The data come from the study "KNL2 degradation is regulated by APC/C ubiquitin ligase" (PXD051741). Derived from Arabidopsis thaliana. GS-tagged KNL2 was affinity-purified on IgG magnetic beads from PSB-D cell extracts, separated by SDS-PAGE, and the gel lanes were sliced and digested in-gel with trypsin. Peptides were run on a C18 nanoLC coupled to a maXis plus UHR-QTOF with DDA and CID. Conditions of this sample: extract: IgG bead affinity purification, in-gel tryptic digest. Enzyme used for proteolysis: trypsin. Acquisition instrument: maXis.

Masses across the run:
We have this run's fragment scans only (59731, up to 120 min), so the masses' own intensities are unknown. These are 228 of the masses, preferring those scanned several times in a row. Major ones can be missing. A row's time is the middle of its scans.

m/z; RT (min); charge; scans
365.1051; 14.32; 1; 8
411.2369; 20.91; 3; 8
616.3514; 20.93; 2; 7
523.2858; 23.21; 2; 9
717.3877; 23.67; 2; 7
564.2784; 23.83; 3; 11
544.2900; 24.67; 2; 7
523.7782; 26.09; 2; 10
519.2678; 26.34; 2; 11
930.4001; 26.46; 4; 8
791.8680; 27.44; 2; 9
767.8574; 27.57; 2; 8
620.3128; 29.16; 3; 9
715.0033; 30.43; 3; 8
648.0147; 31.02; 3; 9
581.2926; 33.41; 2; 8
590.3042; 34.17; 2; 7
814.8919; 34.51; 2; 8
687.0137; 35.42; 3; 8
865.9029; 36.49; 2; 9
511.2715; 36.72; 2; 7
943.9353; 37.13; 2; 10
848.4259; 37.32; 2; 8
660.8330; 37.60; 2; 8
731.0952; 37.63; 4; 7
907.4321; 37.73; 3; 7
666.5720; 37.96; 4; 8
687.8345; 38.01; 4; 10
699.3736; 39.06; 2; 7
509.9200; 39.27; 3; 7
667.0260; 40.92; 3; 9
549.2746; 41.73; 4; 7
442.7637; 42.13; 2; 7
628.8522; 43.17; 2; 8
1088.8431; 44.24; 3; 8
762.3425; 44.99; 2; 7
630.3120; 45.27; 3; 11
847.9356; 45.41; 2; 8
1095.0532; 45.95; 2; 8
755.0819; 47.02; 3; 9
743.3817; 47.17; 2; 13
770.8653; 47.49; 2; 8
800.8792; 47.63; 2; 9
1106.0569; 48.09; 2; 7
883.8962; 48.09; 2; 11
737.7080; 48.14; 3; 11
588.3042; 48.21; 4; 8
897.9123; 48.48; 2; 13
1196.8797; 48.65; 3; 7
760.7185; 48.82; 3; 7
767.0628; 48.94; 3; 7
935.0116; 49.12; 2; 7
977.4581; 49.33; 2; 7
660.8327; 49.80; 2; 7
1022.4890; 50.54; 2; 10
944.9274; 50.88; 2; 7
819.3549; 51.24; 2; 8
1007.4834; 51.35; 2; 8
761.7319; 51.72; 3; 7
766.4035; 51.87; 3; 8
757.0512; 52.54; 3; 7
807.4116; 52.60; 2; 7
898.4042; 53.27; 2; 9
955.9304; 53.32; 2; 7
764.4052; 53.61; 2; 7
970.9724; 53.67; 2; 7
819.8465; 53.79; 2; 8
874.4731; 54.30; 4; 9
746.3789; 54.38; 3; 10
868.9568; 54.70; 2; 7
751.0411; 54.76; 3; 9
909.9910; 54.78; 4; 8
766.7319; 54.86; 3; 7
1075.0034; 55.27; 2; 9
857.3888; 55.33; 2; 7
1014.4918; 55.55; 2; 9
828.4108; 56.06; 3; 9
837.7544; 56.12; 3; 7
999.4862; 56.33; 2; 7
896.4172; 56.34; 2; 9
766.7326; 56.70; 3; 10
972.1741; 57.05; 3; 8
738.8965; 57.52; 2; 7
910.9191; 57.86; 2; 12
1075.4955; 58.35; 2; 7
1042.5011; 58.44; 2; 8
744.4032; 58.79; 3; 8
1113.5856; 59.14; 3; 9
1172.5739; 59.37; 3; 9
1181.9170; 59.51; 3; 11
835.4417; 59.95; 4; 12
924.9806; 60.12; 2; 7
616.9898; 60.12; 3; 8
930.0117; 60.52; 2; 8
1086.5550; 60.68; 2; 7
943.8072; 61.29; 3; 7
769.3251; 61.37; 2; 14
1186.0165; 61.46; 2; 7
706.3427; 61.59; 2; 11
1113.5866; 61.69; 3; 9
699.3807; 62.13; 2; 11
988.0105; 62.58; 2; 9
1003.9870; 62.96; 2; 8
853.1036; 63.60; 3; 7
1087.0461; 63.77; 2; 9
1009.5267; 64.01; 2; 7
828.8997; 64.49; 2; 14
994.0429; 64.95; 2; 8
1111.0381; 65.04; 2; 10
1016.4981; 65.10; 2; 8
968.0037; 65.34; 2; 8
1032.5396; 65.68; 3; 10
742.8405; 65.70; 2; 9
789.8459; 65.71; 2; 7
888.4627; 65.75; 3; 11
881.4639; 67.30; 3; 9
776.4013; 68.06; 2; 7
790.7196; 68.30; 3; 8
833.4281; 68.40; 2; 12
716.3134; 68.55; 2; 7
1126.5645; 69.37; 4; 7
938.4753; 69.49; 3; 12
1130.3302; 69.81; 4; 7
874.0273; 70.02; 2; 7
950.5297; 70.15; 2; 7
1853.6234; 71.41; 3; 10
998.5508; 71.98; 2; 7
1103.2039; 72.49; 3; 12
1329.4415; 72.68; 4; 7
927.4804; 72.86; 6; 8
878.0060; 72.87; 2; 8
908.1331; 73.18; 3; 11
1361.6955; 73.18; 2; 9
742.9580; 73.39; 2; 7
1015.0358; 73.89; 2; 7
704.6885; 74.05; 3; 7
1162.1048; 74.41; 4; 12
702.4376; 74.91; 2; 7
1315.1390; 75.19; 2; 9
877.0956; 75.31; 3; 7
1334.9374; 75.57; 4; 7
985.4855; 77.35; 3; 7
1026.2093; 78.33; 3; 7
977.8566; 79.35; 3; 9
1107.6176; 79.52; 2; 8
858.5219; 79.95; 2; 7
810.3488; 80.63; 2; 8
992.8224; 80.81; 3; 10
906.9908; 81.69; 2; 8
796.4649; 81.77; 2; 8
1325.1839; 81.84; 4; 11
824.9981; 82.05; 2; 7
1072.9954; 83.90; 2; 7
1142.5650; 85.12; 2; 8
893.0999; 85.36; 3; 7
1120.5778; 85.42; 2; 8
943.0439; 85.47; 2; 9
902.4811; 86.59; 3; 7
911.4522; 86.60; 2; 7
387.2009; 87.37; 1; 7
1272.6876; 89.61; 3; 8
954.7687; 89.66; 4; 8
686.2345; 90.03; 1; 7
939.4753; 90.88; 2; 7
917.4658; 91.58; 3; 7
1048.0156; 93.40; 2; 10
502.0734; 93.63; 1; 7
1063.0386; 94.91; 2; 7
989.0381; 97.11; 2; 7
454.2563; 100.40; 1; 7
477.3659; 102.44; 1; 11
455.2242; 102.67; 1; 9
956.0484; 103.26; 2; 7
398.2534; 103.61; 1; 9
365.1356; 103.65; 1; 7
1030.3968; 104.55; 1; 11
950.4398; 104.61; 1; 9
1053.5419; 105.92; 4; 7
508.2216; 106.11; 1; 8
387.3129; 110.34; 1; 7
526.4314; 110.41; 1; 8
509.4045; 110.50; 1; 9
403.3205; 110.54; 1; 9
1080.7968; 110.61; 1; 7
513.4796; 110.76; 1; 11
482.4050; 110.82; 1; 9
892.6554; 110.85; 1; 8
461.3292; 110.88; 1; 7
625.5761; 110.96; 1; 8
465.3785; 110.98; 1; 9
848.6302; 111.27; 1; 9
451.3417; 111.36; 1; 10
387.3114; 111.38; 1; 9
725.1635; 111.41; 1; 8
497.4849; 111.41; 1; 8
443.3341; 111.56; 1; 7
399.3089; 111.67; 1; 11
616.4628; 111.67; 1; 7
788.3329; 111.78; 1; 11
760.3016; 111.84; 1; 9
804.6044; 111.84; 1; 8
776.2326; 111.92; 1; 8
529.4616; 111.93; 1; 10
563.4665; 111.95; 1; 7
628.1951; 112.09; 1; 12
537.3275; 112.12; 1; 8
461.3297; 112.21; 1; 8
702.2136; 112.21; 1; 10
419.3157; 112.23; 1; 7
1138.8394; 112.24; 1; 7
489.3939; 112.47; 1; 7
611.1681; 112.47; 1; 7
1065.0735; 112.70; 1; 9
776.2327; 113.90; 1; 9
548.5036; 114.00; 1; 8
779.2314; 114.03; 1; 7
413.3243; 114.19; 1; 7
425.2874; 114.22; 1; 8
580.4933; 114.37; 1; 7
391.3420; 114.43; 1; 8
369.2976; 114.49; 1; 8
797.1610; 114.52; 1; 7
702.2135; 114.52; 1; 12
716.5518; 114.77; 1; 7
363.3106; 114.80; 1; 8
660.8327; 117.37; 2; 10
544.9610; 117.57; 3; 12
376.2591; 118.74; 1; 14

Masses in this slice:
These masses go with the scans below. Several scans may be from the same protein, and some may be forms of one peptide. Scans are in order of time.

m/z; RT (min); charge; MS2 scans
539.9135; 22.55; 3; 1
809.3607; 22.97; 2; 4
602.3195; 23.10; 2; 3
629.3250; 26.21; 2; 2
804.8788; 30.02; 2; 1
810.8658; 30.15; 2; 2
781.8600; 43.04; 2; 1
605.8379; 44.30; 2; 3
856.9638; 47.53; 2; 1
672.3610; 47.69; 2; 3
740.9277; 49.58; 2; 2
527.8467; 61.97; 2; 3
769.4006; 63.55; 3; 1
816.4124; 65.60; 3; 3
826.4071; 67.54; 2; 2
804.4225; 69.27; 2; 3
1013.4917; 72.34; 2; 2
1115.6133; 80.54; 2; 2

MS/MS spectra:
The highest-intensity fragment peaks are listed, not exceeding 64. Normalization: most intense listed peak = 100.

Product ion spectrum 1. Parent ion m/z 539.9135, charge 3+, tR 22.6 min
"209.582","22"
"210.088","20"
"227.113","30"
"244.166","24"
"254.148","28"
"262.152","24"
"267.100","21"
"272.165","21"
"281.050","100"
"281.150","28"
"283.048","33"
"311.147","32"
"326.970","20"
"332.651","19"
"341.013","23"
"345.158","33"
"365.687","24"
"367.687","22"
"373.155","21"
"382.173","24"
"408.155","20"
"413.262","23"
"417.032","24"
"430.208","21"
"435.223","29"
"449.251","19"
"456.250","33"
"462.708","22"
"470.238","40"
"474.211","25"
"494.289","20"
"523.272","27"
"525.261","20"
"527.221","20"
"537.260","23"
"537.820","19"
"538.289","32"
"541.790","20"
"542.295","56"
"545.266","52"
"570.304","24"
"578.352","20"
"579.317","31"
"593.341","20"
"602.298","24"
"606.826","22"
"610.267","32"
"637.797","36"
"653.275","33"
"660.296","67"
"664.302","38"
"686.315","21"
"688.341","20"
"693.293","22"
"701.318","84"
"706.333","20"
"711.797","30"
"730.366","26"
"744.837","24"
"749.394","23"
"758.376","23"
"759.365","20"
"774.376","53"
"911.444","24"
Peptide matches:
1. GGSAASNYHLDGPESR	0.90
Annotation:
"209.582","22" [unassigned]
"210.088","20" [unassigned]
"227.113","30" [unassigned]
"244.166","24" [unassigned]
"254.148","28" [unassigned]
"262.152","24" [y2]
"267.100","21" [unassigned]
"272.165","21" [unassigned]
"281.050","100" [unassigned]
"281.150","28" [unassigned]
"283.048","33" [unassigned]
"311.147","32" [unassigned]
"326.970","20" [unassigned]
"332.651","19" [unassigned]
"341.013","23" [unassigned]
"345.158","33" [unassigned]
"365.687","24" [unassigned]
"367.687","22" [unassigned]
"373.155","21" [unassigned]
"382.173","24" [unassigned]
"408.155","20" [unassigned]
"413.262","23" [unassigned]
"417.032","24" [unassigned]
"430.208","21" [unassigned]
"435.223","29" [unassigned]
"449.251","19" [unassigned]
"456.250","33" [unassigned]
"462.708","22" [unassigned]
"470.238","40" [y4-H2O]
"474.211","25" [unassigned]
"494.289","20" [unassigned]
"523.272","27" [unassigned]
"525.261","20" [unassigned]
"527.221","20" [b7-H2O]
"537.260","23" [y9(2+)]
"537.820","19" [unassigned]
"538.289","32" [unassigned]
"541.790","20" [unassigned]
"542.295","56" [unassigned]
"545.266","52" [y5]
"570.304","24" [unassigned]
"578.352","20" [unassigned]
"579.317","31" [unassigned]
"593.341","20" [unassigned]
"602.298","24" [unassigned]
"606.826","22" [unassigned]
"610.267","32" [unassigned]
"637.797","36" [y11(2+)]
"653.275","33" [unassigned]
"660.296","67" [y6]
"664.302","38" [y12-H2O(2+)]
"686.315","21" [unassigned]
"688.341","20" [unassigned]
"693.293","22" [unassigned]
"701.318","84" [unassigned]
"706.333","20" [unassigned]
"711.797","30" [unassigned]
"730.366","26" [unassigned]
"744.837","24" [unassigned]
"749.394","23" [unassigned]
"758.376","23" [unassigned]
"759.365","20" [unassigned]
"774.376","53" [unassigned]
"911.444","24" [unassigned]

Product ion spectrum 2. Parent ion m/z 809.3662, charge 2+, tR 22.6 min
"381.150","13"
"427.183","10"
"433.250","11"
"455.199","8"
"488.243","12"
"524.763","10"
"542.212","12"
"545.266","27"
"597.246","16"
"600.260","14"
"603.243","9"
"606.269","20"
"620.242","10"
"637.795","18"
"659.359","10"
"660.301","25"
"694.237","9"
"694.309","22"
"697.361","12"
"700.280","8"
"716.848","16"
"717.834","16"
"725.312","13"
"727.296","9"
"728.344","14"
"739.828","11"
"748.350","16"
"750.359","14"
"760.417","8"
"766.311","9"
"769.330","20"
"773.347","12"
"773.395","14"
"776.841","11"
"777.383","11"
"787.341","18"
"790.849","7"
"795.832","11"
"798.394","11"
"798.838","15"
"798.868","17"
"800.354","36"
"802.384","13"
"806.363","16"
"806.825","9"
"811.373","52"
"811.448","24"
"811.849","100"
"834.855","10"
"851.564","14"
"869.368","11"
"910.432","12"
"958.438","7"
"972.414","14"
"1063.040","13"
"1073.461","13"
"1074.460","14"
The same neutral mass as scan 1, in a different charge state and at about the same time. Recurring here: that scan's y5, y6 and y11(2+).
Peptide matches:
1. GGSAASNYHLDGPESR	0.90
Annotation:
"381.150","13" [unassigned]
"427.183","10" [unassigned]
"433.250","11" [unassigned]
"455.199","8" [unassigned]
"488.243","12" [y4]
"524.763","10" [unassigned]
"542.212","12" [unassigned]
"545.266","27" [y5]
"597.246","16" [unassigned]
"600.260","14" [unassigned]
"603.243","9" [unassigned]
"606.269","20" [unassigned]
"620.242","10" [unassigned]
"637.795","18" [y11(2+)]
"659.359","10" [unassigned]
"660.301","25" [y6]
"694.237","9" [unassigned]
"694.309","22" [unassigned]
"697.361","12" [unassigned]
"700.280","8" [unassigned]
"716.848","16" [unassigned]
"717.834","16" [unassigned]
"725.312","13" [unassigned]
"727.296","9" [unassigned]
"728.344","14" [unassigned]
"739.828","11" [unassigned]
"748.350","16" [unassigned]
"750.359","14" [unassigned]
"760.417","8" [unassigned]
"766.311","9" [unassigned]
"769.330","20" [unassigned]
"773.347","12" [unassigned]
"773.395","14" [unassigned]
"776.841","11" [unassigned]
"777.383","11" [unassigned]
"787.341","18" [unassigned]
"790.849","7" [unassigned]
"795.832","11" [unassigned]
"798.394","11" [unassigned]
"798.838","15" [unassigned]
"798.868","17" [unassigned]
"800.354","36" [precursor-H2O(2+)]
"802.384","13" [unassigned]
"806.363","16" [unassigned]
"806.825","9" [unassigned]
"811.373","52" [unassigned]
"811.448","24" [unassigned]
"811.849","100" [unassigned]
"834.855","10" [unassigned]
"851.564","14" [unassigned]
"869.368","11" [unassigned]
"910.432","12" [y8]
"958.438","7" [b10]
"972.414","14" [unassigned]
"1063.040","13" [unassigned]
"1073.461","13" [b11]
"1074.460","14" [b11 iso1]

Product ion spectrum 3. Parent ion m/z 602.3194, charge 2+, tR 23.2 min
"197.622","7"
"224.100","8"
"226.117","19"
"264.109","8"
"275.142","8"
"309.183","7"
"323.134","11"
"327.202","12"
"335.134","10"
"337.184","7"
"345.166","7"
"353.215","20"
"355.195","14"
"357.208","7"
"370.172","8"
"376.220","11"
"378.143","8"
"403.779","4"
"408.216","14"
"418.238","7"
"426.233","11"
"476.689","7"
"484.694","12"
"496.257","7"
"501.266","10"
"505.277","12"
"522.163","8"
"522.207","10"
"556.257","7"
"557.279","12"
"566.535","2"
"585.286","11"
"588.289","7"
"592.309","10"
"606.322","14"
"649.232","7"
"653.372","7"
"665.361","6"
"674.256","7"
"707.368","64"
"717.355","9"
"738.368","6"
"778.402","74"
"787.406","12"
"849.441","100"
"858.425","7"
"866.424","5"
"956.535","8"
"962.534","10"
Peptide matches:
1. SGPLAATTSAATR	0.99
Annotation:
"197.622","7" [unassigned]
"224.100","8" [b3-H2O]
"226.117","19" [unassigned]
"264.109","8" [unassigned]
"275.142","8" [unassigned]
"309.183","7" [unassigned]
"323.134","11" [unassigned]
"327.202","12" [a4]
"335.134","10" [unassigned]
"337.184","7" [b4-H2O]
"345.166","7" [unassigned]
"353.215","20" [internal-PLAA]
"355.195","14" [b4]
"357.208","7" [unassigned]
"370.172","8" [unassigned]
"376.220","11" [unassigned]
"378.143","8" [unassigned]
"403.779","4" [unassigned]
"408.216","14" [b5-H2O]
"418.238","7" [y4]
"426.233","11" [b5]
"476.689","7" [unassigned]
"484.694","12" [unassigned]
"496.257","7" [unassigned]
"501.266","10" [unassigned]
"505.277","12" [y5]
"522.163","8" [unassigned]
"522.207","10" [unassigned]
"556.257","7" [unassigned]
"557.279","12" [unassigned]
"566.535","2" [unassigned]
"585.286","11" [unassigned]
"588.289","7" [unassigned]
"592.309","10" [unassigned]
"606.322","14" [y6]
"649.232","7" [unassigned]
"653.372","7" [unassigned]
"665.361","6" [unassigned]
"674.256","7" [unassigned]
"707.368","64" [y7]
"717.355","9" [unassigned]
"738.368","6" [unassigned]
"778.402","74" [y8]
"787.406","12" [unassigned]
"849.441","100" [y9]
"858.425","7" [unassigned]
"866.424","5" [unassigned]
"956.535","8" [unassigned]
"962.534","10" [y10]

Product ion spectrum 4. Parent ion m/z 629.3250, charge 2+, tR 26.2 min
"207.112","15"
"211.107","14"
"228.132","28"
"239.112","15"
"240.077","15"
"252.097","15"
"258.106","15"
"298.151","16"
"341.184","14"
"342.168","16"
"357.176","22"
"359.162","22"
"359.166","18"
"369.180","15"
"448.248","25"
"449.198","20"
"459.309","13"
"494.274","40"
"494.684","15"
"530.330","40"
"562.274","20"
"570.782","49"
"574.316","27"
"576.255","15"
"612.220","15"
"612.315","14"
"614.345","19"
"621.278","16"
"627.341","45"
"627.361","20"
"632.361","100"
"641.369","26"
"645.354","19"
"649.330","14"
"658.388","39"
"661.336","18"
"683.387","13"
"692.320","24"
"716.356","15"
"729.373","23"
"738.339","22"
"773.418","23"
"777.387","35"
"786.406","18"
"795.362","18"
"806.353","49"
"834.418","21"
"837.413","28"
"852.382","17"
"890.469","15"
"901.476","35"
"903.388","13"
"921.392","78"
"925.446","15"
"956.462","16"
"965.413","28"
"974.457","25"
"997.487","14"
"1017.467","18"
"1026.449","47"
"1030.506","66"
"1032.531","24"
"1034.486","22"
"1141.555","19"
Peptide matches:
1. VQEQDQEILR	0.99
Annotation:
"207.112","15" [unassigned]
"211.107","14" [b2-NH3]
"228.132","28" [b2]
"239.112","15" [unassigned]
"240.077","15" [unassigned]
"252.097","15" [unassigned]
"258.106","15" [unassigned]
"298.151","16" [unassigned]
"341.184","14" [unassigned]
"342.168","16" [unassigned]
"357.176","22" [b3]
"359.162","22" [unassigned]
"359.166","18" [unassigned]
"369.180","15" [unassigned]
"448.248","25" [unassigned]
"449.198","20" [unassigned]
"459.309","13" [unassigned]
"494.274","40" [unassigned]
"494.684","15" [unassigned]
"530.330","40" [y4]
"562.274","20" [unassigned]
"570.782","49" [y9-H2O(2+)]
"574.316","27" [unassigned]
"576.255","15" [unassigned]
"612.220","15" [unassigned]
"612.315","14" [unassigned]
"614.345","19" [unassigned]
"621.278","16" [unassigned]
"627.341","45" [unassigned]
"627.361","20" [unassigned]
"632.361","100" [unassigned]
"641.369","26" [y5-NH3]
"645.354","19" [unassigned]
"649.330","14" [unassigned]
"658.388","39" [y5]
"661.336","18" [unassigned]
"683.387","13" [unassigned]
"692.320","24" [unassigned]
"716.356","15" [unassigned]
"729.373","23" [unassigned]
"738.339","22" [unassigned]
"773.418","23" [y6]
"777.387","35" [unassigned]
"786.406","18" [unassigned]
"795.362","18" [unassigned]
"806.353","49" [unassigned]
"834.418","21" [unassigned]
"837.413","28" [unassigned]
"852.382","17" [unassigned]
"890.469","15" [unassigned]
"901.476","35" [y7]
"903.388","13" [unassigned]
"921.392","78" [unassigned]
"925.446","15" [unassigned]
"956.462","16" [unassigned]
"965.413","28" [unassigned]
"974.457","25" [unassigned]
"997.487","14" [unassigned]
"1017.467","18" [unassigned]
"1026.449","47" [unassigned]
"1030.506","66" [y8]
"1032.531","24" [unassigned]
"1034.486","22" [unassigned]
"1141.555","19" [y9-NH3]

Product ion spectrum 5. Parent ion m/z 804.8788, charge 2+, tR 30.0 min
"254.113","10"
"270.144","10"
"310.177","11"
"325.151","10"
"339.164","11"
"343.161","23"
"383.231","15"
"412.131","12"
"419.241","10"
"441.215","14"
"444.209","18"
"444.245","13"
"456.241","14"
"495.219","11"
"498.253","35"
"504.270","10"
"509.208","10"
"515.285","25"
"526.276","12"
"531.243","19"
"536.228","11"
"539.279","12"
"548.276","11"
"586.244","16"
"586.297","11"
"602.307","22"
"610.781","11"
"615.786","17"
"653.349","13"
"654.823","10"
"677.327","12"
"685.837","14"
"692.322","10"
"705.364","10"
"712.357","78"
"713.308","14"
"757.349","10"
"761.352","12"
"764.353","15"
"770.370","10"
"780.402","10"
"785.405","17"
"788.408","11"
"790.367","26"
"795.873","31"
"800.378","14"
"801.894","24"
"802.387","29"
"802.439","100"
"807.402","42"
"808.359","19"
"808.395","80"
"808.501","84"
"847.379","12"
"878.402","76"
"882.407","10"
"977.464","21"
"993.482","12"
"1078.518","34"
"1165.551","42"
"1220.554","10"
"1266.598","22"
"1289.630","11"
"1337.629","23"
Peptide matches:
1. SPSATSTVSNEEFPR	0.99
Annotation:
"254.113","10" [b3-H2O]
"270.144","10" [unassigned]
"310.177","11" [unassigned]
"325.151","10" [b4-H2O]
"339.164","11" [unassigned]
"343.161","23" [b4]
"383.231","15" [unassigned]
"412.131","12" [unassigned]
"419.241","10" [y3]
"441.215","14" [unassigned]
"444.209","18" [b5]
"444.245","13" [unassigned]
"456.241","14" [unassigned]
"495.219","11" [unassigned]
"498.253","35" [unassigned]
"504.270","10" [unassigned]
"509.208","10" [unassigned]
"515.285","25" [unassigned]
"526.276","12" [unassigned]
"531.243","19" [b6]
"536.228","11" [unassigned]
"539.279","12" [unassigned]
"548.276","11" [unassigned]
"586.244","16" [unassigned]
"586.297","11" [unassigned]
"602.307","22" [unassigned]
"610.781","11" [unassigned]
"615.786","17" [unassigned]
"653.349","13" [unassigned]
"654.823","10" [unassigned]
"677.327","12" [y5]
"685.837","14" [unassigned]
"692.322","10" [unassigned]
"705.364","10" [unassigned]
"712.357","78" [unassigned]
"713.308","14" [unassigned]
"757.349","10" [unassigned]
"761.352","12" [unassigned]
"764.353","15" [unassigned]
"770.370","10" [unassigned]
"780.402","10" [unassigned]
"785.405","17" [unassigned]
"788.408","11" [unassigned]
"790.367","26" [unassigned]
"795.873","31" [precursor-H2O(2+)]
"800.378","14" [b9-H2O]
"801.894","24" [unassigned]
"802.387","29" [unassigned]
"802.439","100" [unassigned]
"807.402","42" [unassigned]
"808.359","19" [unassigned]
"808.395","80" [unassigned]
"808.501","84" [unassigned]
"847.379","12" [unassigned]
"878.402","76" [y7]
"882.407","10" [unassigned]
"977.464","21" [y8]
"993.482","12" [unassigned]
"1078.518","34" [y9]
"1165.551","42" [y10]
"1220.554","10" [unassigned]
"1266.598","22" [y11]
"1289.630","11" [unassigned]
"1337.629","23" [y12]

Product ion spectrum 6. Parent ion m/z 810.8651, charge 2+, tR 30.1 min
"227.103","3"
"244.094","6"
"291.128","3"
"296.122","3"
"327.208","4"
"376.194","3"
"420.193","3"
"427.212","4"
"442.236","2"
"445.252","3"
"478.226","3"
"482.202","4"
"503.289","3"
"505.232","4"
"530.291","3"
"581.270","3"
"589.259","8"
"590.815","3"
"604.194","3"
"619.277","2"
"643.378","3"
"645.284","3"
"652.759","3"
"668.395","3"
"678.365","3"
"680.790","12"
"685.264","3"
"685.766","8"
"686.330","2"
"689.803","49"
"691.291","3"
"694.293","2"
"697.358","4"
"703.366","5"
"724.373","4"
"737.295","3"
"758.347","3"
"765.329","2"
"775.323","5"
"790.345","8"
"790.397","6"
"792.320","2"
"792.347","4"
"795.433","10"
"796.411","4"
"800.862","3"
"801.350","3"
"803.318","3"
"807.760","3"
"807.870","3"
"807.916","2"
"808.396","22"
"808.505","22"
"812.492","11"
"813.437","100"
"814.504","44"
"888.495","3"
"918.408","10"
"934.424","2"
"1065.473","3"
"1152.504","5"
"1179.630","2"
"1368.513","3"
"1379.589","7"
Peptide matches:
1. ELPESFQGNNESNR	0.99
Annotation:
"227.103","3" [unassigned]
"244.094","6" [unassigned]
"291.128","3" [unassigned]
"296.122","3" [unassigned]
"327.208","4" [unassigned]
"376.194","3" [y3]
"420.193","3" [unassigned]
"427.212","4" [unassigned]
"442.236","2" [unassigned]
"445.252","3" [unassigned]
"478.226","3" [unassigned]
"482.202","4" [unassigned]
"503.289","3" [unassigned]
"505.232","4" [y4]
"530.291","3" [unassigned]
"581.270","3" [unassigned]
"589.259","8" [internal-PESFQ]
"590.815","3" [unassigned]
"604.194","3" [unassigned]
"619.277","2" [y5]
"643.378","3" [unassigned]
"645.284","3" [unassigned]
"652.759","3" [unassigned]
"668.395","3" [unassigned]
"678.365","3" [unassigned]
"680.790","12" [unassigned]
"685.264","3" [unassigned]
"685.766","8" [unassigned]
"686.330","2" [unassigned]
"689.803","49" [y12(2+)]
"691.291","3" [unassigned]
"694.293","2" [unassigned]
"697.358","4" [unassigned]
"703.366","5" [unassigned]
"724.373","4" [unassigned]
"737.295","3" [unassigned]
"758.347","3" [unassigned]
"765.329","2" [unassigned]
"775.323","5" [unassigned]
"790.345","8" [y7]
"790.397","6" [unassigned]
"792.320","2" [unassigned]
"792.347","4" [unassigned]
"795.433","10" [unassigned]
"796.411","4" [unassigned]
"800.862","3" [unassigned]
"801.350","3" [unassigned]
"803.318","3" [unassigned]
"807.760","3" [unassigned]
"807.870","3" [unassigned]
"807.916","2" [unassigned]
"808.396","22" [unassigned]
"808.505","22" [unassigned]
"812.492","11" [unassigned]
"813.437","100" [unassigned]
"814.504","44" [unassigned]
"888.495","3" [unassigned]
"918.408","10" [y8]
"934.424","2" [unassigned]
"1065.473","3" [y9]
"1152.504","5" [y10]
"1179.630","2" [unassigned]
"1368.513","3" [unassigned]
"1379.589","7" [unassigned]

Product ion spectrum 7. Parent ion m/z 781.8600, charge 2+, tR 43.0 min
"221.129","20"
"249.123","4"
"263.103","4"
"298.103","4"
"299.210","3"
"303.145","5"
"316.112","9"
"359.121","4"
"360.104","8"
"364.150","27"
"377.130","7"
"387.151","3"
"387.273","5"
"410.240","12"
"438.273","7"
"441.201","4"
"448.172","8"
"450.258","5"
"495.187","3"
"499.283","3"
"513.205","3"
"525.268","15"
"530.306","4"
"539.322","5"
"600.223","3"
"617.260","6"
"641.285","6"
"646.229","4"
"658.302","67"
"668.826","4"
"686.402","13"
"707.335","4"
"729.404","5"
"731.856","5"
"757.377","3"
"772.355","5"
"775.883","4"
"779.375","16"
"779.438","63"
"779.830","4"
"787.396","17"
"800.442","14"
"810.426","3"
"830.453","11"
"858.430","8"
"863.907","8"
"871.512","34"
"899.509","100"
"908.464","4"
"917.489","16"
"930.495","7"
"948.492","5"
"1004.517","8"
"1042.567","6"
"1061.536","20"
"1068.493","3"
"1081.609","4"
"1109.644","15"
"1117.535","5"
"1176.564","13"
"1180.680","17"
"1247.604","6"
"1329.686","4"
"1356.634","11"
Peptide matches:
1. DAEADGSSGSPMALVR	0.99
Annotation:
"221.129","20" [unassigned]
"249.123","4" [unassigned]
"263.103","4" [unassigned]
"298.103","4" [b3-H2O]
"299.210","3" [unassigned]
"303.145","5" [unassigned]
"316.112","9" [b3]
"359.121","4" [unassigned]
"360.104","8" [unassigned]
"364.150","27" [unassigned]
"377.130","7" [unassigned]
"387.151","3" [b4]
"387.273","5" [y3]
"410.240","12" [unassigned]
"438.273","7" [unassigned]
"441.201","4" [unassigned]
"448.172","8" [unassigned]
"450.258","5" [unassigned]
"495.187","3" [unassigned]
"499.283","3" [unassigned]
"513.205","3" [unassigned]
"525.268","15" [unassigned]
"530.306","4" [unassigned]
"539.322","5" [unassigned]
"600.223","3" [unassigned]
"617.260","6" [unassigned]
"641.285","6" [unassigned]
"646.229","4" [b7]
"658.302","67" [unassigned]
"668.826","4" [unassigned]
"686.402","13" [y6]
"707.335","4" [unassigned]
"729.404","5" [unassigned]
"731.856","5" [unassigned]
"757.377","3" [unassigned]
"772.355","5" [unassigned]
"775.883","4" [unassigned]
"779.375","16" [unassigned]
"779.438","63" [unassigned]
"779.830","4" [unassigned]
"787.396","17" [unassigned]
"800.442","14" [unassigned]
"810.426","3" [unassigned]
"830.453","11" [y8]
"858.430","8" [unassigned]
"863.907","8" [unassigned]
"871.512","34" [unassigned]
"899.509","100" [unassigned]
"908.464","4" [unassigned]
"917.489","16" [y9]
"930.495","7" [unassigned]
"948.492","5" [unassigned]
"1004.517","8" [y10]
"1042.567","6" [unassigned]
"1061.536","20" [y11]
"1068.493","3" [unassigned]
"1081.609","4" [unassigned]
"1109.644","15" [unassigned]
"1117.535","5" [unassigned]
"1176.564","13" [y12]
"1180.680","17" [unassigned]
"1247.604","6" [y13]
"1329.686","4" [unassigned]
"1356.634","11" [unassigned]

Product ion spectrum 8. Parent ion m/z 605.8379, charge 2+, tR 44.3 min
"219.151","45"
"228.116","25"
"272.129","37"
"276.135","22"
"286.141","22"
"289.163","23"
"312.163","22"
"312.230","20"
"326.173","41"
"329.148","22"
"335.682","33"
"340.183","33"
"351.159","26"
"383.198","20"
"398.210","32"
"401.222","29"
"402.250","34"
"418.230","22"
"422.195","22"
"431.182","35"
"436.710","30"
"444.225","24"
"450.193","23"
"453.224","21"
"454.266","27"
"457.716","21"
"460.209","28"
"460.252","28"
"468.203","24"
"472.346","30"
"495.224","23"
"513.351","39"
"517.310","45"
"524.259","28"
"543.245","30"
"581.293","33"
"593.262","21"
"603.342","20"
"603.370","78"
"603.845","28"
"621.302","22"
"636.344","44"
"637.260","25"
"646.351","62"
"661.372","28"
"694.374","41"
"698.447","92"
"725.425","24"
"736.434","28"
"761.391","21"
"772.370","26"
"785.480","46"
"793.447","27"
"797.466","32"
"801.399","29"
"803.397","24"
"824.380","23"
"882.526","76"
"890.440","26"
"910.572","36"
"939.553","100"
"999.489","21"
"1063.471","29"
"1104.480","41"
Peptide matches:
1. DGVGPSPEILVK	0.90
Annotation:
"219.151","45" [unassigned]
"228.116","25" [unassigned]
"272.129","37" [b3]
"276.135","22" [unassigned]
"286.141","22" [unassigned]
"289.163","23" [unassigned]
"312.163","22" [unassigned]
"312.230","20" [unassigned]
"326.173","41" [unassigned]
"329.148","22" [b4]
"335.682","33" [unassigned]
"340.183","33" [unassigned]
"351.159","26" [unassigned]
"383.198","20" [unassigned]
"398.210","32" [unassigned]
"401.222","29" [unassigned]
"402.250","34" [unassigned]
"418.230","22" [unassigned]
"422.195","22" [unassigned]
"431.182","35" [unassigned]
"436.710","30" [unassigned]
"444.225","24" [unassigned]
"450.193","23" [unassigned]
"453.224","21" [unassigned]
"454.266","27" [unassigned]
"457.716","21" [unassigned]
"460.209","28" [unassigned]
"460.252","28" [unassigned]
"468.203","24" [unassigned]
"472.346","30" [y4]
"495.224","23" [b6-H2O]
"513.351","39" [unassigned]
"517.310","45" [unassigned]
"524.259","28" [unassigned]
"543.245","30" [unassigned]
"581.293","33" [unassigned]
"593.262","21" [unassigned]
"603.342","20" [unassigned]
"603.370","78" [unassigned]
"603.845","28" [unassigned]
"621.302","22" [unassigned]
"636.344","44" [unassigned]
"637.260","25" [unassigned]
"646.351","62" [unassigned]
"661.372","28" [unassigned]
"694.374","41" [unassigned]
"698.447","92" [y6]
"725.425","24" [unassigned]
"736.434","28" [unassigned]
"761.391","21" [unassigned]
"772.370","26" [unassigned]
"785.480","46" [y7]
"793.447","27" [unassigned]
"797.466","32" [unassigned]
"801.399","29" [unassigned]
"803.397","24" [unassigned]
"824.380","23" [unassigned]
"882.526","76" [y8]
"890.440","26" [unassigned]
"910.572","36" [unassigned]
"939.553","100" [y9]
"999.489","21" [unassigned]
"1063.471","29" [unassigned]
"1104.480","41" [unassigned]

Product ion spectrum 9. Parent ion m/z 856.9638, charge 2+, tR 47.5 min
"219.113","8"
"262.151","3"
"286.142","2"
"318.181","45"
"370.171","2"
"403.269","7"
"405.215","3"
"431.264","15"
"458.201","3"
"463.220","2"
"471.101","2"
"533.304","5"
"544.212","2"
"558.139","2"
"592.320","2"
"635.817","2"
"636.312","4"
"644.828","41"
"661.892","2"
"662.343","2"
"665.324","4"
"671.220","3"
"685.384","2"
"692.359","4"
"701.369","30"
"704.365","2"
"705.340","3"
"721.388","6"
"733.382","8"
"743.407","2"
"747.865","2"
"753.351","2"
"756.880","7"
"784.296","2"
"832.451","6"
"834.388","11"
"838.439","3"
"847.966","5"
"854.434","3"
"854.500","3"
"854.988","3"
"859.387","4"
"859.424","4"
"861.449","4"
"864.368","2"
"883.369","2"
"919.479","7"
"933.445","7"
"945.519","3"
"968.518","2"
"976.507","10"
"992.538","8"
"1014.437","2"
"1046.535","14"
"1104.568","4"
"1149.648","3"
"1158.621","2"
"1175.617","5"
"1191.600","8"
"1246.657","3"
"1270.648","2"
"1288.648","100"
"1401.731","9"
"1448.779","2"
Peptide matches:
1. (-17.03)-QTLTHTTLIPNYTVK	0.60
2. something unlisted	0.40
Annotation:
"219.113","8" [unassigned]
"262.151","3" [unassigned]
"286.142","2" [unassigned]
"318.181","45" [unassigned]
"370.171","2" [unassigned]
"403.269","7" [unassigned]
"405.215","3" [unassigned]
"431.264","15" [unassigned]
"458.201","3" [unassigned]
"463.220","2" [unassigned]
"471.101","2" [unassigned]
"533.304","5" [unassigned]
"544.212","2" [unassigned]
"558.139","2" [unassigned]
"592.320","2" [unassigned]
"635.817","2" [unassigned]
"636.312","4" [unassigned]
"644.828","41" [unassigned]
"661.892","2" [unassigned]
"662.343","2" [unassigned]
"665.324","4" [b6]
"671.220","3" [unassigned]
"685.384","2" [y12-H2O(2+)]
"692.359","4" [unassigned]
"701.369","30" [unassigned]
"704.365","2" [y6-NH3]
"705.340","3" [unassigned]
"721.388","6" [y6]
"733.382","8" [unassigned]
"743.407","2" [unassigned]
"747.865","2" [unassigned]
"753.351","2" [unassigned]
"756.880","7" [unassigned]
"784.296","2" [unassigned]
"832.451","6" [unassigned]
"834.388","11" [unassigned]
"838.439","3" [unassigned]
"847.966","5" [precursor-H2O(2+)]
"854.434","3" [unassigned]
"854.500","3" [unassigned]
"854.988","3" [unassigned]
"859.387","4" [unassigned]
"859.424","4" [unassigned]
"861.449","4" [b8-H2O]
"864.368","2" [unassigned]
"883.369","2" [unassigned]
"919.479","7" [unassigned]
"933.445","7" [unassigned]
"945.519","3" [unassigned]
"968.518","2" [unassigned]
"976.507","10" [unassigned]
"992.538","8" [b9]
"1014.437","2" [unassigned]
"1046.535","14" [unassigned]
"1104.568","4" [unassigned]
"1149.648","3" [y10]
"1158.621","2" [unassigned]
"1175.617","5" [unassigned]
"1191.600","8" [unassigned]
"1246.657","3" [unassigned]
"1270.648","2" [unassigned]
"1288.648","100" [unassigned]
"1401.731","9" [unassigned]
"1448.779","2" [unassigned]

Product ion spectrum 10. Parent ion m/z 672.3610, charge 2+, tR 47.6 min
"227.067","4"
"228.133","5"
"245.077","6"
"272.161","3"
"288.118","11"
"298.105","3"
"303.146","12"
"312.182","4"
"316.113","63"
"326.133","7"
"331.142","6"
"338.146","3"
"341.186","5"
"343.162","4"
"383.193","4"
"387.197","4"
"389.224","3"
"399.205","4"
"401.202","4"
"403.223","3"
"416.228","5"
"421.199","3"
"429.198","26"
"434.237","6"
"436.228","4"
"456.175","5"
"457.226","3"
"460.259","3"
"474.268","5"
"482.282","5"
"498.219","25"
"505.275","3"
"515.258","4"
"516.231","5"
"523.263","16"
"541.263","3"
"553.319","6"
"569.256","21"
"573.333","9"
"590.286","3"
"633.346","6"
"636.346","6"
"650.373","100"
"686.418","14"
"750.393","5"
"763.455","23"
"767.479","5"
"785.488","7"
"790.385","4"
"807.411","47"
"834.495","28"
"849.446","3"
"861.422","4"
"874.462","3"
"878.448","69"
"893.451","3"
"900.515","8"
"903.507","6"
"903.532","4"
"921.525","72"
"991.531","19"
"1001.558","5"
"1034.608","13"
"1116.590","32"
Peptide matches:
1. NIDTDVIVAEVR	0.90
Annotation:
"227.067","4" [unassigned]
"228.133","5" [b2]
"245.077","6" [unassigned]
"272.161","3" [unassigned]
"288.118","11" [unassigned]
"298.105","3" [unassigned]
"303.146","12" [unassigned]
"312.182","4" [unassigned]
"316.113","63" [unassigned]
"326.133","7" [b3-NH3]
"331.142","6" [unassigned]
"338.146","3" [unassigned]
"341.186","5" [unassigned]
"343.162","4" [b3]
"383.193","4" [unassigned]
"387.197","4" [unassigned]
"389.224","3" [unassigned]
"399.205","4" [unassigned]
"401.202","4" [unassigned]
"403.223","3" [y3]
"416.228","5" [unassigned]
"421.199","3" [unassigned]
"429.198","26" [unassigned]
"434.237","6" [unassigned]
"436.228","4" [unassigned]
"456.175","5" [unassigned]
"457.226","3" [unassigned]
"460.259","3" [unassigned]
"474.268","5" [y4]
"482.282","5" [unassigned]
"498.219","25" [unassigned]
"505.275","3" [unassigned]
"515.258","4" [unassigned]
"516.231","5" [unassigned]
"523.263","16" [unassigned]
"541.263","3" [unassigned]
"553.319","6" [unassigned]
"569.256","21" [unassigned]
"573.333","9" [y5]
"590.286","3" [unassigned]
"633.346","6" [unassigned]
"636.346","6" [unassigned]
"650.373","100" [unassigned]
"686.418","14" [y6]
"750.393","5" [unassigned]
"763.455","23" [unassigned]
"767.479","5" [y7-H2O]
"785.488","7" [y7]
"790.385","4" [unassigned]
"807.411","47" [unassigned]
"834.495","28" [unassigned]
"849.446","3" [unassigned]
"861.422","4" [unassigned]
"874.462","3" [unassigned]
"878.448","69" [unassigned]
"893.451","3" [unassigned]
"900.515","8" [y8]
"903.507","6" [unassigned]
"903.532","4" [unassigned]
"921.525","72" [unassigned]
"991.531","19" [unassigned]
"1001.558","5" [y9]
"1034.608","13" [unassigned]
"1116.590","32" [y10]

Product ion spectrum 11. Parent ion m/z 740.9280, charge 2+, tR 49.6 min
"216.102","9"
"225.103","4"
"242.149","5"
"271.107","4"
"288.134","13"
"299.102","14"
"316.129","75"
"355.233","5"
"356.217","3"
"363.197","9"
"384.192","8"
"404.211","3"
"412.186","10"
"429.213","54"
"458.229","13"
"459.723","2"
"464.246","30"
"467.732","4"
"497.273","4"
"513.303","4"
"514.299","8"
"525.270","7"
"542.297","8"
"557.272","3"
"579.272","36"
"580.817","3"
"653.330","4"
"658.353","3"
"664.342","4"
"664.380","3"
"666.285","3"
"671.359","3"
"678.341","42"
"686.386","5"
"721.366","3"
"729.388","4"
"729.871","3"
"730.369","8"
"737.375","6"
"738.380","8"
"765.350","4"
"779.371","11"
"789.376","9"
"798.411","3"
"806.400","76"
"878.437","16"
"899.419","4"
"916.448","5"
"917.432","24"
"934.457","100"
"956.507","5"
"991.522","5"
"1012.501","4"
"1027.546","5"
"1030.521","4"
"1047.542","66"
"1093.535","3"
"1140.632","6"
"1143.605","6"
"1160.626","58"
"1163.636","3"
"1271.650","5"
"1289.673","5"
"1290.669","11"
Peptide matches:
1. AVAVLANLATVPEGR	0.90
Annotation:
"216.102","9" [unassigned]
"225.103","4" [unassigned]
"242.149","5" [b3]
"271.107","4" [unassigned]
"288.134","13" [unassigned]
"299.102","14" [unassigned]
"316.129","75" [unassigned]
"355.233","5" [unassigned]
"356.217","3" [unassigned]
"363.197","9" [unassigned]
"384.192","8" [unassigned]
"404.211","3" [unassigned]
"412.186","10" [unassigned]
"429.213","54" [unassigned]
"458.229","13" [y4]
"459.723","2" [unassigned]
"464.246","30" [unassigned]
"467.732","4" [unassigned]
"497.273","4" [unassigned]
"513.303","4" [unassigned]
"514.299","8" [unassigned]
"525.270","7" [unassigned]
"542.297","8" [unassigned]
"557.272","3" [unassigned]
"579.272","36" [unassigned]
"580.817","3" [unassigned]
"653.330","4" [unassigned]
"658.353","3" [y6]
"664.342","4" [unassigned]
"664.380","3" [unassigned]
"666.285","3" [unassigned]
"671.359","3" [unassigned]
"678.341","42" [unassigned]
"686.386","5" [unassigned]
"721.366","3" [unassigned]
"729.388","4" [y7]
"729.871","3" [unassigned]
"730.369","8" [unassigned]
"737.375","6" [unassigned]
"738.380","8" [unassigned]
"765.350","4" [unassigned]
"779.371","11" [unassigned]
"789.376","9" [unassigned]
"798.411","3" [unassigned]
"806.400","76" [unassigned]
"878.437","16" [unassigned]
"899.419","4" [unassigned]
"916.448","5" [unassigned]
"917.432","24" [unassigned]
"934.457","100" [unassigned]
"956.507","5" [y9]
"991.522","5" [unassigned]
"1012.501","4" [unassigned]
"1027.546","5" [y10]
"1030.521","4" [unassigned]
"1047.542","66" [unassigned]
"1093.535","3" [unassigned]
"1140.632","6" [y11]
"1143.605","6" [unassigned]
"1160.626","58" [unassigned]
"1163.636","3" [unassigned]
"1271.650","5" [unassigned]
"1289.673","5" [unassigned]
"1290.669","11" [unassigned]

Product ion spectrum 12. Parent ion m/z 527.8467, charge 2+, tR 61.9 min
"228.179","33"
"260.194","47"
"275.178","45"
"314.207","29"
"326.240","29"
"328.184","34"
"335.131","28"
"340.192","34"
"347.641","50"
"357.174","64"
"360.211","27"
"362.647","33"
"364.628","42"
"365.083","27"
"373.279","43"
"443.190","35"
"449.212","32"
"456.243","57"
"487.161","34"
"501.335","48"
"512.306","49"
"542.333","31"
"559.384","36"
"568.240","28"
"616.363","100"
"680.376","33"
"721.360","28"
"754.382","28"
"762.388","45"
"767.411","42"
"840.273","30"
Peptide matches:
1. LLVLDQLLK	0.85
2. something unlisted	0.15
Annotation:
"228.179","33" [unassigned]
"260.194","47" [y2]
"275.178","45" [unassigned]
"314.207","29" [unassigned]
"326.240","29" [b3]
"328.184","34" [internal-VLD]
"335.131","28" [unassigned]
"340.192","34" [unassigned]
"347.641","50" [unassigned]
"357.174","64" [internal-LDQ]
"360.211","27" [unassigned]
"362.647","33" [unassigned]
"364.628","42" [unassigned]
"365.083","27" [unassigned]
"373.279","43" [y3]
"443.190","35" [unassigned]
"449.212","32" [unassigned]
"456.243","57" [internal-VLDQ]
"487.161","34" [unassigned]
"501.335","48" [y4]
"512.306","49" [unassigned]
"542.333","31" [unassigned]
"559.384","36" [unassigned]
"568.240","28" [unassigned]
"616.363","100" [y5]
"680.376","33" [unassigned]
"721.360","28" [unassigned]
"754.382","28" [unassigned]
"762.388","45" [unassigned]
"767.411","42" [unassigned]
"840.273","30" [unassigned]

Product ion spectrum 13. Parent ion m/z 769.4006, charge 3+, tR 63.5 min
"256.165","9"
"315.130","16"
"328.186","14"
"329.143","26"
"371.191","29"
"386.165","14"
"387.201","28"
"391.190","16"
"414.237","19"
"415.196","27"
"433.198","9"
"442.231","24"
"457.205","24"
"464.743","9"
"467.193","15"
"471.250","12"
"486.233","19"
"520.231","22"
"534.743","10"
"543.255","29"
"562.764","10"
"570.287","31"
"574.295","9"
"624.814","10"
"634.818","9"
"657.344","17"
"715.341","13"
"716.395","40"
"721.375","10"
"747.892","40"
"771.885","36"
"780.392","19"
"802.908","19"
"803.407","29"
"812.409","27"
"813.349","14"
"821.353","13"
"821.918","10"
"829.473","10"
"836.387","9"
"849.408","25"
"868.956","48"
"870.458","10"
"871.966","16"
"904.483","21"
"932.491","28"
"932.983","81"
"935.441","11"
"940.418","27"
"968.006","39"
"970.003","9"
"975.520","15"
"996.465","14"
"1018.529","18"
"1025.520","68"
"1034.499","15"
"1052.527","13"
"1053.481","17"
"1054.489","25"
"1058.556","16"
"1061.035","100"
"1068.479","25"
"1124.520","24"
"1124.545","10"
Peptide matches:
1. AIADAGAIEPLIHVLEN(+0.98)GSSEAK	0.55
2. something unlisted	0.45
Annotation:
"256.165","9" [b3]
"315.130","16" [internal-ADAG]
"328.186","14" [unassigned]
"329.143","26" [unassigned]
"371.191","29" [b4]
"386.165","14" [unassigned]
"387.201","28" [unassigned]
"391.190","16" [unassigned]
"414.237","19" [a5]
"415.196","27" [unassigned]
"433.198","9" [unassigned]
"442.231","24" [b5]
"457.205","24" [unassigned]
"464.743","9" [unassigned]
"467.193","15" [unassigned]
"471.250","12" [unassigned]
"486.233","19" [unassigned]
"520.231","22" [unassigned]
"534.743","10" [unassigned]
"543.255","29" [unassigned]
"562.764","10" [unassigned]
"570.287","31" [b7]
"574.295","9" [unassigned]
"624.814","10" [unassigned]
"634.818","9" [unassigned]
"657.344","17" [unassigned]
"715.341","13" [unassigned]
"716.395","40" [unassigned]
"721.375","10" [unassigned]
"747.892","40" [y14(2+)]
"771.885","36" [unassigned]
"780.392","19" [unassigned]
"802.908","19" [unassigned]
"803.407","29" [y15-H2O(2+)]
"812.409","27" [b9]
"813.349","14" [unassigned]
"821.353","13" [unassigned]
"821.918","10" [unassigned]
"829.473","10" [unassigned]
"836.387","9" [unassigned]
"849.408","25" [unassigned]
"868.956","48" [y16(2+)]
"870.458","10" [unassigned]
"871.966","16" [unassigned]
"904.483","21" [unassigned]
"932.491","28" [unassigned]
"932.983","81" [y18(2+)]
"935.441","11" [unassigned]
"940.418","27" [unassigned]
"968.006","39" [unassigned]
"970.003","9" [unassigned]
"975.520","15" [unassigned]
"996.465","14" [unassigned]
"1018.529","18" [unassigned]
"1025.520","68" [unassigned]
"1034.499","15" [y10]
"1052.527","13" [y21-H2O(2+)]
"1053.481","17" [unassigned]
"1054.489","25" [unassigned]
"1058.556","16" [unassigned]
"1061.035","100" [unassigned]
"1068.479","25" [unassigned]
"1124.520","24" [unassigned]
"1124.545","10" [unassigned]

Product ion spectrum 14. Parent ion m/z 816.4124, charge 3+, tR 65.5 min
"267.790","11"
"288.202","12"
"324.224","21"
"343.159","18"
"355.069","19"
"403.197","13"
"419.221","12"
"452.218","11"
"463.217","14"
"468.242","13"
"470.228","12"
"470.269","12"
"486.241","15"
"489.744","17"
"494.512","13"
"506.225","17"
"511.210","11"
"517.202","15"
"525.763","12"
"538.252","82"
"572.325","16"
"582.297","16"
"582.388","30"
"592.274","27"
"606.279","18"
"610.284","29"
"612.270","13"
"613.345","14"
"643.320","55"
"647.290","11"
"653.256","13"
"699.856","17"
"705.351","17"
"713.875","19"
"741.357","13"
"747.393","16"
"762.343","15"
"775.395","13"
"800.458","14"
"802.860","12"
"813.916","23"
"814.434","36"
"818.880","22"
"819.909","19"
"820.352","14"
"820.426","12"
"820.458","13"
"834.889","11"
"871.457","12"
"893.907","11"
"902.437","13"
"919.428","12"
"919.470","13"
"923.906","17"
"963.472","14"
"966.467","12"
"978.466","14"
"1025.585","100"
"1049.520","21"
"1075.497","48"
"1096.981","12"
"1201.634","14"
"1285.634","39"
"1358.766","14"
Peptide matches:
1. AYLDSESVIAIPLPSDAVGETGSR	0.90
Annotation:
"267.790","11" [unassigned]
"288.202","12" [unassigned]
"324.224","21" [unassigned]
"343.159","18" [internal-DAVG]
"355.069","19" [unassigned]
"403.197","13" [unassigned]
"419.221","12" [unassigned]
"452.218","11" [unassigned]
"463.217","14" [b4]
"468.242","13" [unassigned]
"470.228","12" [unassigned]
"470.269","12" [unassigned]
"486.241","15" [unassigned]
"489.744","17" [unassigned]
"494.512","13" [unassigned]
"506.225","17" [unassigned]
"511.210","11" [unassigned]
"517.202","15" [unassigned]
"525.763","12" [unassigned]
"538.252","82" [y11(2+)]
"572.325","16" [unassigned]
"582.297","16" [unassigned]
"582.388","30" [unassigned]
"592.274","27" [unassigned]
"606.279","18" [y6]
"610.284","29" [unassigned]
"612.270","13" [unassigned]
"613.345","14" [unassigned]
"643.320","55" [y13(2+)]
"647.290","11" [unassigned]
"653.256","13" [unassigned]
"699.856","17" [y14(2+)]
"705.351","17" [y7]
"713.875","19" [unassigned]
"741.357","13" [unassigned]
"747.393","16" [unassigned]
"762.343","15" [unassigned]
"775.395","13" [unassigned]
"800.458","14" [unassigned]
"802.860","12" [unassigned]
"813.916","23" [unassigned]
"814.434","36" [unassigned]
"818.880","22" [unassigned]
"819.909","19" [unassigned]
"820.352","14" [unassigned]
"820.426","12" [unassigned]
"820.458","13" [unassigned]
"834.889","11" [unassigned]
"871.457","12" [unassigned]
"893.907","11" [unassigned]
"902.437","13" [unassigned]
"919.428","12" [unassigned]
"919.470","13" [unassigned]
"923.906","17" [unassigned]
"963.472","14" [unassigned]
"966.467","12" [unassigned]
"978.466","14" [b9]
"1025.585","100" [unassigned]
"1049.520","21" [b10]
"1075.497","48" [y11]
"1096.981","12" [unassigned]
"1201.634","14" [unassigned]
"1285.634","39" [y13]
"1358.766","14" [unassigned]

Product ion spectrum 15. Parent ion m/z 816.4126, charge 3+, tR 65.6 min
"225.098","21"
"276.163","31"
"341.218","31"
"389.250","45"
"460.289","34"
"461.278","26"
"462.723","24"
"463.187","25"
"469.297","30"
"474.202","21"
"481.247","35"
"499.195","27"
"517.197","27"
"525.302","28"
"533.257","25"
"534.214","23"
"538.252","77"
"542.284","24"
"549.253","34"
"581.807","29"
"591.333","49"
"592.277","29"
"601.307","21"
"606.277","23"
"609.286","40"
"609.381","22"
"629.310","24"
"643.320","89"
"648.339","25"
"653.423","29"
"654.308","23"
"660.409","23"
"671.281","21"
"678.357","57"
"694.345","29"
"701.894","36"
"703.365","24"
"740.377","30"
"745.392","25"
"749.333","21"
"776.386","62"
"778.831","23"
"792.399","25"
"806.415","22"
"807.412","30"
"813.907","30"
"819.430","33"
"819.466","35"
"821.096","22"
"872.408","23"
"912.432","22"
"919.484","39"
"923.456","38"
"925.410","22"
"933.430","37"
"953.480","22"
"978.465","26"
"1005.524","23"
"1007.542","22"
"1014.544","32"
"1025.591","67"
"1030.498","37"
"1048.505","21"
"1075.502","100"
Same precursor as scan 14 and at about the same time. The peaks in common include that scan's b9, y6, y11, y11(2+) and y13(2+).
Peptide matches:
1. AYLDSESVIAIPLPSDAVGETGSR	0.90
Annotation:
"225.098","21" [unassigned]
"276.163","31" [unassigned]
"341.218","31" [unassigned]
"389.250","45" [unassigned]
"460.289","34" [unassigned]
"461.278","26" [unassigned]
"462.723","24" [unassigned]
"463.187","25" [unassigned]
"469.297","30" [unassigned]
"474.202","21" [unassigned]
"481.247","35" [unassigned]
"499.195","27" [unassigned]
"517.197","27" [unassigned]
"525.302","28" [unassigned]
"533.257","25" [unassigned]
"534.214","23" [unassigned]
"538.252","77" [y11(2+)]
"542.284","24" [unassigned]
"549.253","34" [y5]
"581.807","29" [unassigned]
"591.333","49" [unassigned]
"592.277","29" [unassigned]
"601.307","21" [unassigned]
"606.277","23" [y6]
"609.286","40" [unassigned]
"609.381","22" [unassigned]
"629.310","24" [unassigned]
"643.320","89" [y13(2+)]
"648.339","25" [unassigned]
"653.423","29" [unassigned]
"654.308","23" [unassigned]
"660.409","23" [unassigned]
"671.281","21" [unassigned]
"678.357","57" [unassigned]
"694.345","29" [unassigned]
"701.894","36" [unassigned]
"703.365","24" [unassigned]
"740.377","30" [unassigned]
"745.392","25" [unassigned]
"749.333","21" [unassigned]
"776.386","62" [y8]
"778.831","23" [unassigned]
"792.399","25" [unassigned]
"806.415","22" [unassigned]
"807.412","30" [unassigned]
"813.907","30" [unassigned]
"819.430","33" [unassigned]
"819.466","35" [unassigned]
"821.096","22" [unassigned]
"872.408","23" [unassigned]
"912.432","22" [unassigned]
"919.484","39" [unassigned]
"923.456","38" [unassigned]
"925.410","22" [unassigned]
"933.430","37" [unassigned]
"953.480","22" [unassigned]
"978.465","26" [b9]
"1005.524","23" [unassigned]
"1007.542","22" [unassigned]
"1014.544","32" [unassigned]
"1025.591","67" [unassigned]
"1030.498","37" [unassigned]
"1048.505","21" [unassigned]
"1075.502","100" [y11]

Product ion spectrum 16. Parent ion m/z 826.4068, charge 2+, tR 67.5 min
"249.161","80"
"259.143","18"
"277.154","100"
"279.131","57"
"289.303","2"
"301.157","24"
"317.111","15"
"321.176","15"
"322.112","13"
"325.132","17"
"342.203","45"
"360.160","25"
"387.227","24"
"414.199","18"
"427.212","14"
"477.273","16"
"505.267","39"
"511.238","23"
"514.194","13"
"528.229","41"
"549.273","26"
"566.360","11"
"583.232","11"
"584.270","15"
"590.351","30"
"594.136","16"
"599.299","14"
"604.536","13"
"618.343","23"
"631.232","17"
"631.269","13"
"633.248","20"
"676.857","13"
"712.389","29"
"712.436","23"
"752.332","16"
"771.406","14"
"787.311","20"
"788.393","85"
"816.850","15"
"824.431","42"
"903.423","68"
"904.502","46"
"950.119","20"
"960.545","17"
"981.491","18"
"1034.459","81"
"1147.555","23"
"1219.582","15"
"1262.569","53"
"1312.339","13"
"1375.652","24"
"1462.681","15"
Peptide matches:
1. YLIDLMDPAAGMVDK	0.99
Annotation:
"249.161","80" [a2]
"259.143","18" [b2-H2O]
"277.154","100" [b2]
"279.131","57" [unassigned]
"289.303","2" [unassigned]
"301.157","24" [unassigned]
"317.111","15" [unassigned]
"321.176","15" [unassigned]
"322.112","13" [unassigned]
"325.132","17" [unassigned]
"342.203","45" [internal-LID]
"360.160","25" [internal-DLM]
"387.227","24" [unassigned]
"414.199","18" [unassigned]
"427.212","14" [unassigned]
"477.273","16" [a4]
"505.267","39" [b4]
"511.238","23" [unassigned]
"514.194","13" [unassigned]
"528.229","41" [unassigned]
"549.273","26" [y5]
"566.360","11" [unassigned]
"583.232","11" [unassigned]
"584.270","15" [unassigned]
"590.351","30" [a5]
"594.136","16" [unassigned]
"599.299","14" [unassigned]
"604.536","13" [unassigned]
"618.343","23" [b5]
"631.232","17" [unassigned]
"631.269","13" [unassigned]
"633.248","20" [unassigned]
"676.857","13" [unassigned]
"712.389","29" [unassigned]
"712.436","23" [unassigned]
"752.332","16" [unassigned]
"771.406","14" [unassigned]
"787.311","20" [unassigned]
"788.393","85" [y8]
"816.850","15" [unassigned]
"824.431","42" [unassigned]
"903.423","68" [y9]
"904.502","46" [unassigned]
"950.119","20" [unassigned]
"960.545","17" [unassigned]
"981.491","18" [unassigned]
"1034.459","81" [y10]
"1147.555","23" [y11]
"1219.582","15" [unassigned]
"1262.569","53" [y12]
"1312.339","13" [unassigned]
"1375.652","24" [y13]
"1462.681","15" [unassigned]

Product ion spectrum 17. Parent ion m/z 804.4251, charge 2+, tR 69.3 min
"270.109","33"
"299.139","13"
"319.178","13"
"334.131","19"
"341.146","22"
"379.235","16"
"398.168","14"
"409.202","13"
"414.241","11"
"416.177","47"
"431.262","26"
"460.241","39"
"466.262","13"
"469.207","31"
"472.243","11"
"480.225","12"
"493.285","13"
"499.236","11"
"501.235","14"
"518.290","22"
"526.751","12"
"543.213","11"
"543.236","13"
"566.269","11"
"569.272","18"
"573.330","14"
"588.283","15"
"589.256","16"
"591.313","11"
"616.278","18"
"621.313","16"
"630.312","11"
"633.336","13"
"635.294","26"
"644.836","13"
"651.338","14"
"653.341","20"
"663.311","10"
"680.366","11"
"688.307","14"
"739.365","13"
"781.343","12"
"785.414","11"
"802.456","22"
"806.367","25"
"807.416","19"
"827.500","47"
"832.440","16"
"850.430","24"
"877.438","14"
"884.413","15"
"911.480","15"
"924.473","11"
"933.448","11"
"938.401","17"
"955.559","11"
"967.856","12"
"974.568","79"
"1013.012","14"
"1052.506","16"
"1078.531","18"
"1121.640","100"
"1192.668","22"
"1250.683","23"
Peptide matches:
1. DATAGAFFPVLSLGNK	0.90
Annotation:
"270.109","33" [b3-H2O]
"299.139","13" [unassigned]
"319.178","13" [unassigned]
"334.131","19" [unassigned]
"341.146","22" [b4-H2O]
"379.235","16" [unassigned]
"398.168","14" [b5-H2O]
"409.202","13" [unassigned]
"414.241","11" [y4-NH3]
"416.177","47" [b5]
"431.262","26" [y4]
"460.241","39" [unassigned]
"466.262","13" [unassigned]
"469.207","31" [b6-H2O]
"472.243","11" [unassigned]
"480.225","12" [unassigned]
"493.285","13" [unassigned]
"499.236","11" [unassigned]
"501.235","14" [unassigned]
"518.290","22" [y5]
"526.751","12" [unassigned]
"543.213","11" [unassigned]
"543.236","13" [unassigned]
"566.269","11" [unassigned]
"569.272","18" [unassigned]
"573.330","14" [unassigned]
"588.283","15" [unassigned]
"589.256","16" [unassigned]
"591.313","11" [unassigned]
"616.278","18" [b7-H2O]
"621.313","16" [unassigned]
"630.312","11" [unassigned]
"633.336","13" [unassigned]
"635.294","26" [unassigned]
"644.836","13" [unassigned]
"651.338","14" [unassigned]
"653.341","20" [unassigned]
"663.311","10" [unassigned]
"680.366","11" [unassigned]
"688.307","14" [unassigned]
"739.365","13" [unassigned]
"781.343","12" [b8]
"785.414","11" [unassigned]
"802.456","22" [unassigned]
"806.367","25" [unassigned]
"807.416","19" [unassigned]
"827.500","47" [y8]
"832.440","16" [unassigned]
"850.430","24" [unassigned]
"877.438","14" [unassigned]
"884.413","15" [unassigned]
"911.480","15" [unassigned]
"924.473","11" [unassigned]
"933.448","11" [unassigned]
"938.401","17" [unassigned]
"955.559","11" [unassigned]
"967.856","12" [unassigned]
"974.568","79" [y9]
"1013.012","14" [unassigned]
"1052.506","16" [unassigned]
"1078.531","18" [unassigned]
"1121.640","100" [y10]
"1192.668","22" [y11]
"1250.683","23" [unassigned]

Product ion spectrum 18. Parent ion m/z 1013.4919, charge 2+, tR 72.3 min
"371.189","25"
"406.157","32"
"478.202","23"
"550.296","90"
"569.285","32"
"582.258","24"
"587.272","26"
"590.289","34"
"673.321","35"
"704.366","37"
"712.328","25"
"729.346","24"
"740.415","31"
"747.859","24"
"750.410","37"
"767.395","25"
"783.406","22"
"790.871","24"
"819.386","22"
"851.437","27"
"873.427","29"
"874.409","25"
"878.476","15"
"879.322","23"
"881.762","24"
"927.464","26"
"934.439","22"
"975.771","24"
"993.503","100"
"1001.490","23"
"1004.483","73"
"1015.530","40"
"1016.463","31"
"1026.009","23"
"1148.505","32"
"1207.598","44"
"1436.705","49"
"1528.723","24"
Peptide matches:
1. AFEELTQDVDQSIDLFR	0.90
Annotation:
"371.189","25" [unassigned]
"406.157","32" [unassigned]
"478.202","23" [unassigned]
"550.296","90" [y4]
"569.285","32" [unassigned]
"582.258","24" [unassigned]
"587.272","26" [unassigned]
"590.289","34" [b5]
"673.321","35" [b6-H2O]
"704.366","37" [unassigned]
"712.328","25" [unassigned]
"729.346","24" [unassigned]
"740.415","31" [unassigned]
"747.859","24" [unassigned]
"750.410","37" [y6]
"767.395","25" [unassigned]
"783.406","22" [unassigned]
"790.871","24" [unassigned]
"819.386","22" [b7]
"851.437","27" [unassigned]
"873.427","29" [unassigned]
"874.409","25" [unassigned]
"878.476","15" [y7]
"879.322","23" [unassigned]
"881.762","24" [unassigned]
"927.464","26" [unassigned]
"934.439","22" [unassigned]
"975.771","24" [unassigned]
"993.503","100" [y8]
"1001.490","23" [unassigned]
"1004.483","73" [precursor-H2O(2+)]
"1015.530","40" [unassigned]
"1016.463","31" [b9-NH3]
"1026.009","23" [unassigned]
"1148.505","32" [b10]
"1207.598","44" [y10]
"1436.705","49" [y12]
"1528.723","24" [unassigned]

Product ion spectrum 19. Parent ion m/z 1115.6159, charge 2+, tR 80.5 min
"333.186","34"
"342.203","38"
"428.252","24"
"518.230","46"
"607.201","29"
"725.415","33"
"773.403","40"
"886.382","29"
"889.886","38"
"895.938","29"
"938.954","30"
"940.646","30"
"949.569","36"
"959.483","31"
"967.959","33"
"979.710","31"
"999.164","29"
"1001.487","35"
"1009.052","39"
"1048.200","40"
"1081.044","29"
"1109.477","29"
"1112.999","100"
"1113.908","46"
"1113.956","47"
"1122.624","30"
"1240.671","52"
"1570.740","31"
Peptide matches: no peptide assigned

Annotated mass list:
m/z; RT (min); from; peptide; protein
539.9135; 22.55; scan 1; GGSAASNYHLDGPESR; KRR-R motif-containing protein 1 (A0A7G2F802)
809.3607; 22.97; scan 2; GGSAASNYHLDGPESR; KRR-R motif-containing protein 1 (A0A7G2F802)
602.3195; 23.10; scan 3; SGPLAATTSAATR; PUB4
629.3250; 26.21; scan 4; VQEQDQEILR; KRR-R motif-containing protein 1 (A0A7G2F802)
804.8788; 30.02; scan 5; SPSATSTVSNEEFPR; PUB4
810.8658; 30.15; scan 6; ELPESFQGNNESNR; MTA
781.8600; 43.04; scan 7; DAEADGSSGSPMALVR; MTA
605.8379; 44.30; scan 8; DGVGPSPEILVK; PUB4
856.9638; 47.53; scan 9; (-17.03)-QTLTHTTLIPNYTVK (uncertain); PUB4, if the peptide is right
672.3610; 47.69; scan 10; NIDTDVIVAEVR; MTA
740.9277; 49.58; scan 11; AVAVLANLATVPEGR; a variant or close relative of PUB4
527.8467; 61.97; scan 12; LLVLDQLLK; RING-type E3 ubiquitin transferase (A0A7G2EGB7)
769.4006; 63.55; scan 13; AIADAGAIEPLIHVLEN(+0.98)GSSEAK (uncertain); PUB4, if the peptide is right
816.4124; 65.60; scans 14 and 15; AYLDSESVIAIPLPSDAVGETGSR; MKP1
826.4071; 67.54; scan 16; YLIDLMDPAAGMVDK; PUB4
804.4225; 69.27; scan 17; DATAGAFFPVLSLGNK; RING-type E3 ubiquitin transferase (A0A7G2EGB7)
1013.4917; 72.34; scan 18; AFEELTQDVDQSIDLFR; PUB4
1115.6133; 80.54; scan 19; unassigned; -

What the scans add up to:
- Scans 1, 2 and 4: 2 peptides of KRR-R motif-containing protein 1 (AT9943_LOCUS18663, A0A7G2F802). These scans cover residues 1273-1282 and 1449-1464 of its 1776 residues.
- Scans 3, 5, 8, 11, 16 and 18: 6 peptides of U-box domain-containing protein 4 (PUB4, O22193) or of its close relatives. Scans 9 and 13 may belong here too.
- Scans 6, 7 and 10: 3 peptides of N(6)-adenosine-methyltransferase MT-A70-like (MTA, O82486). These scans cover residues 108-123, 215-228 and 583-594 of its 685 residues.
- Scans 12 and 17: 2 peptides of RING-type E3 ubiquitin transferase (AT9943_LOCUS9476, A0A7G2EGB7). These scans cover residues 378-386 and 1654-1669 of its 2238 residues.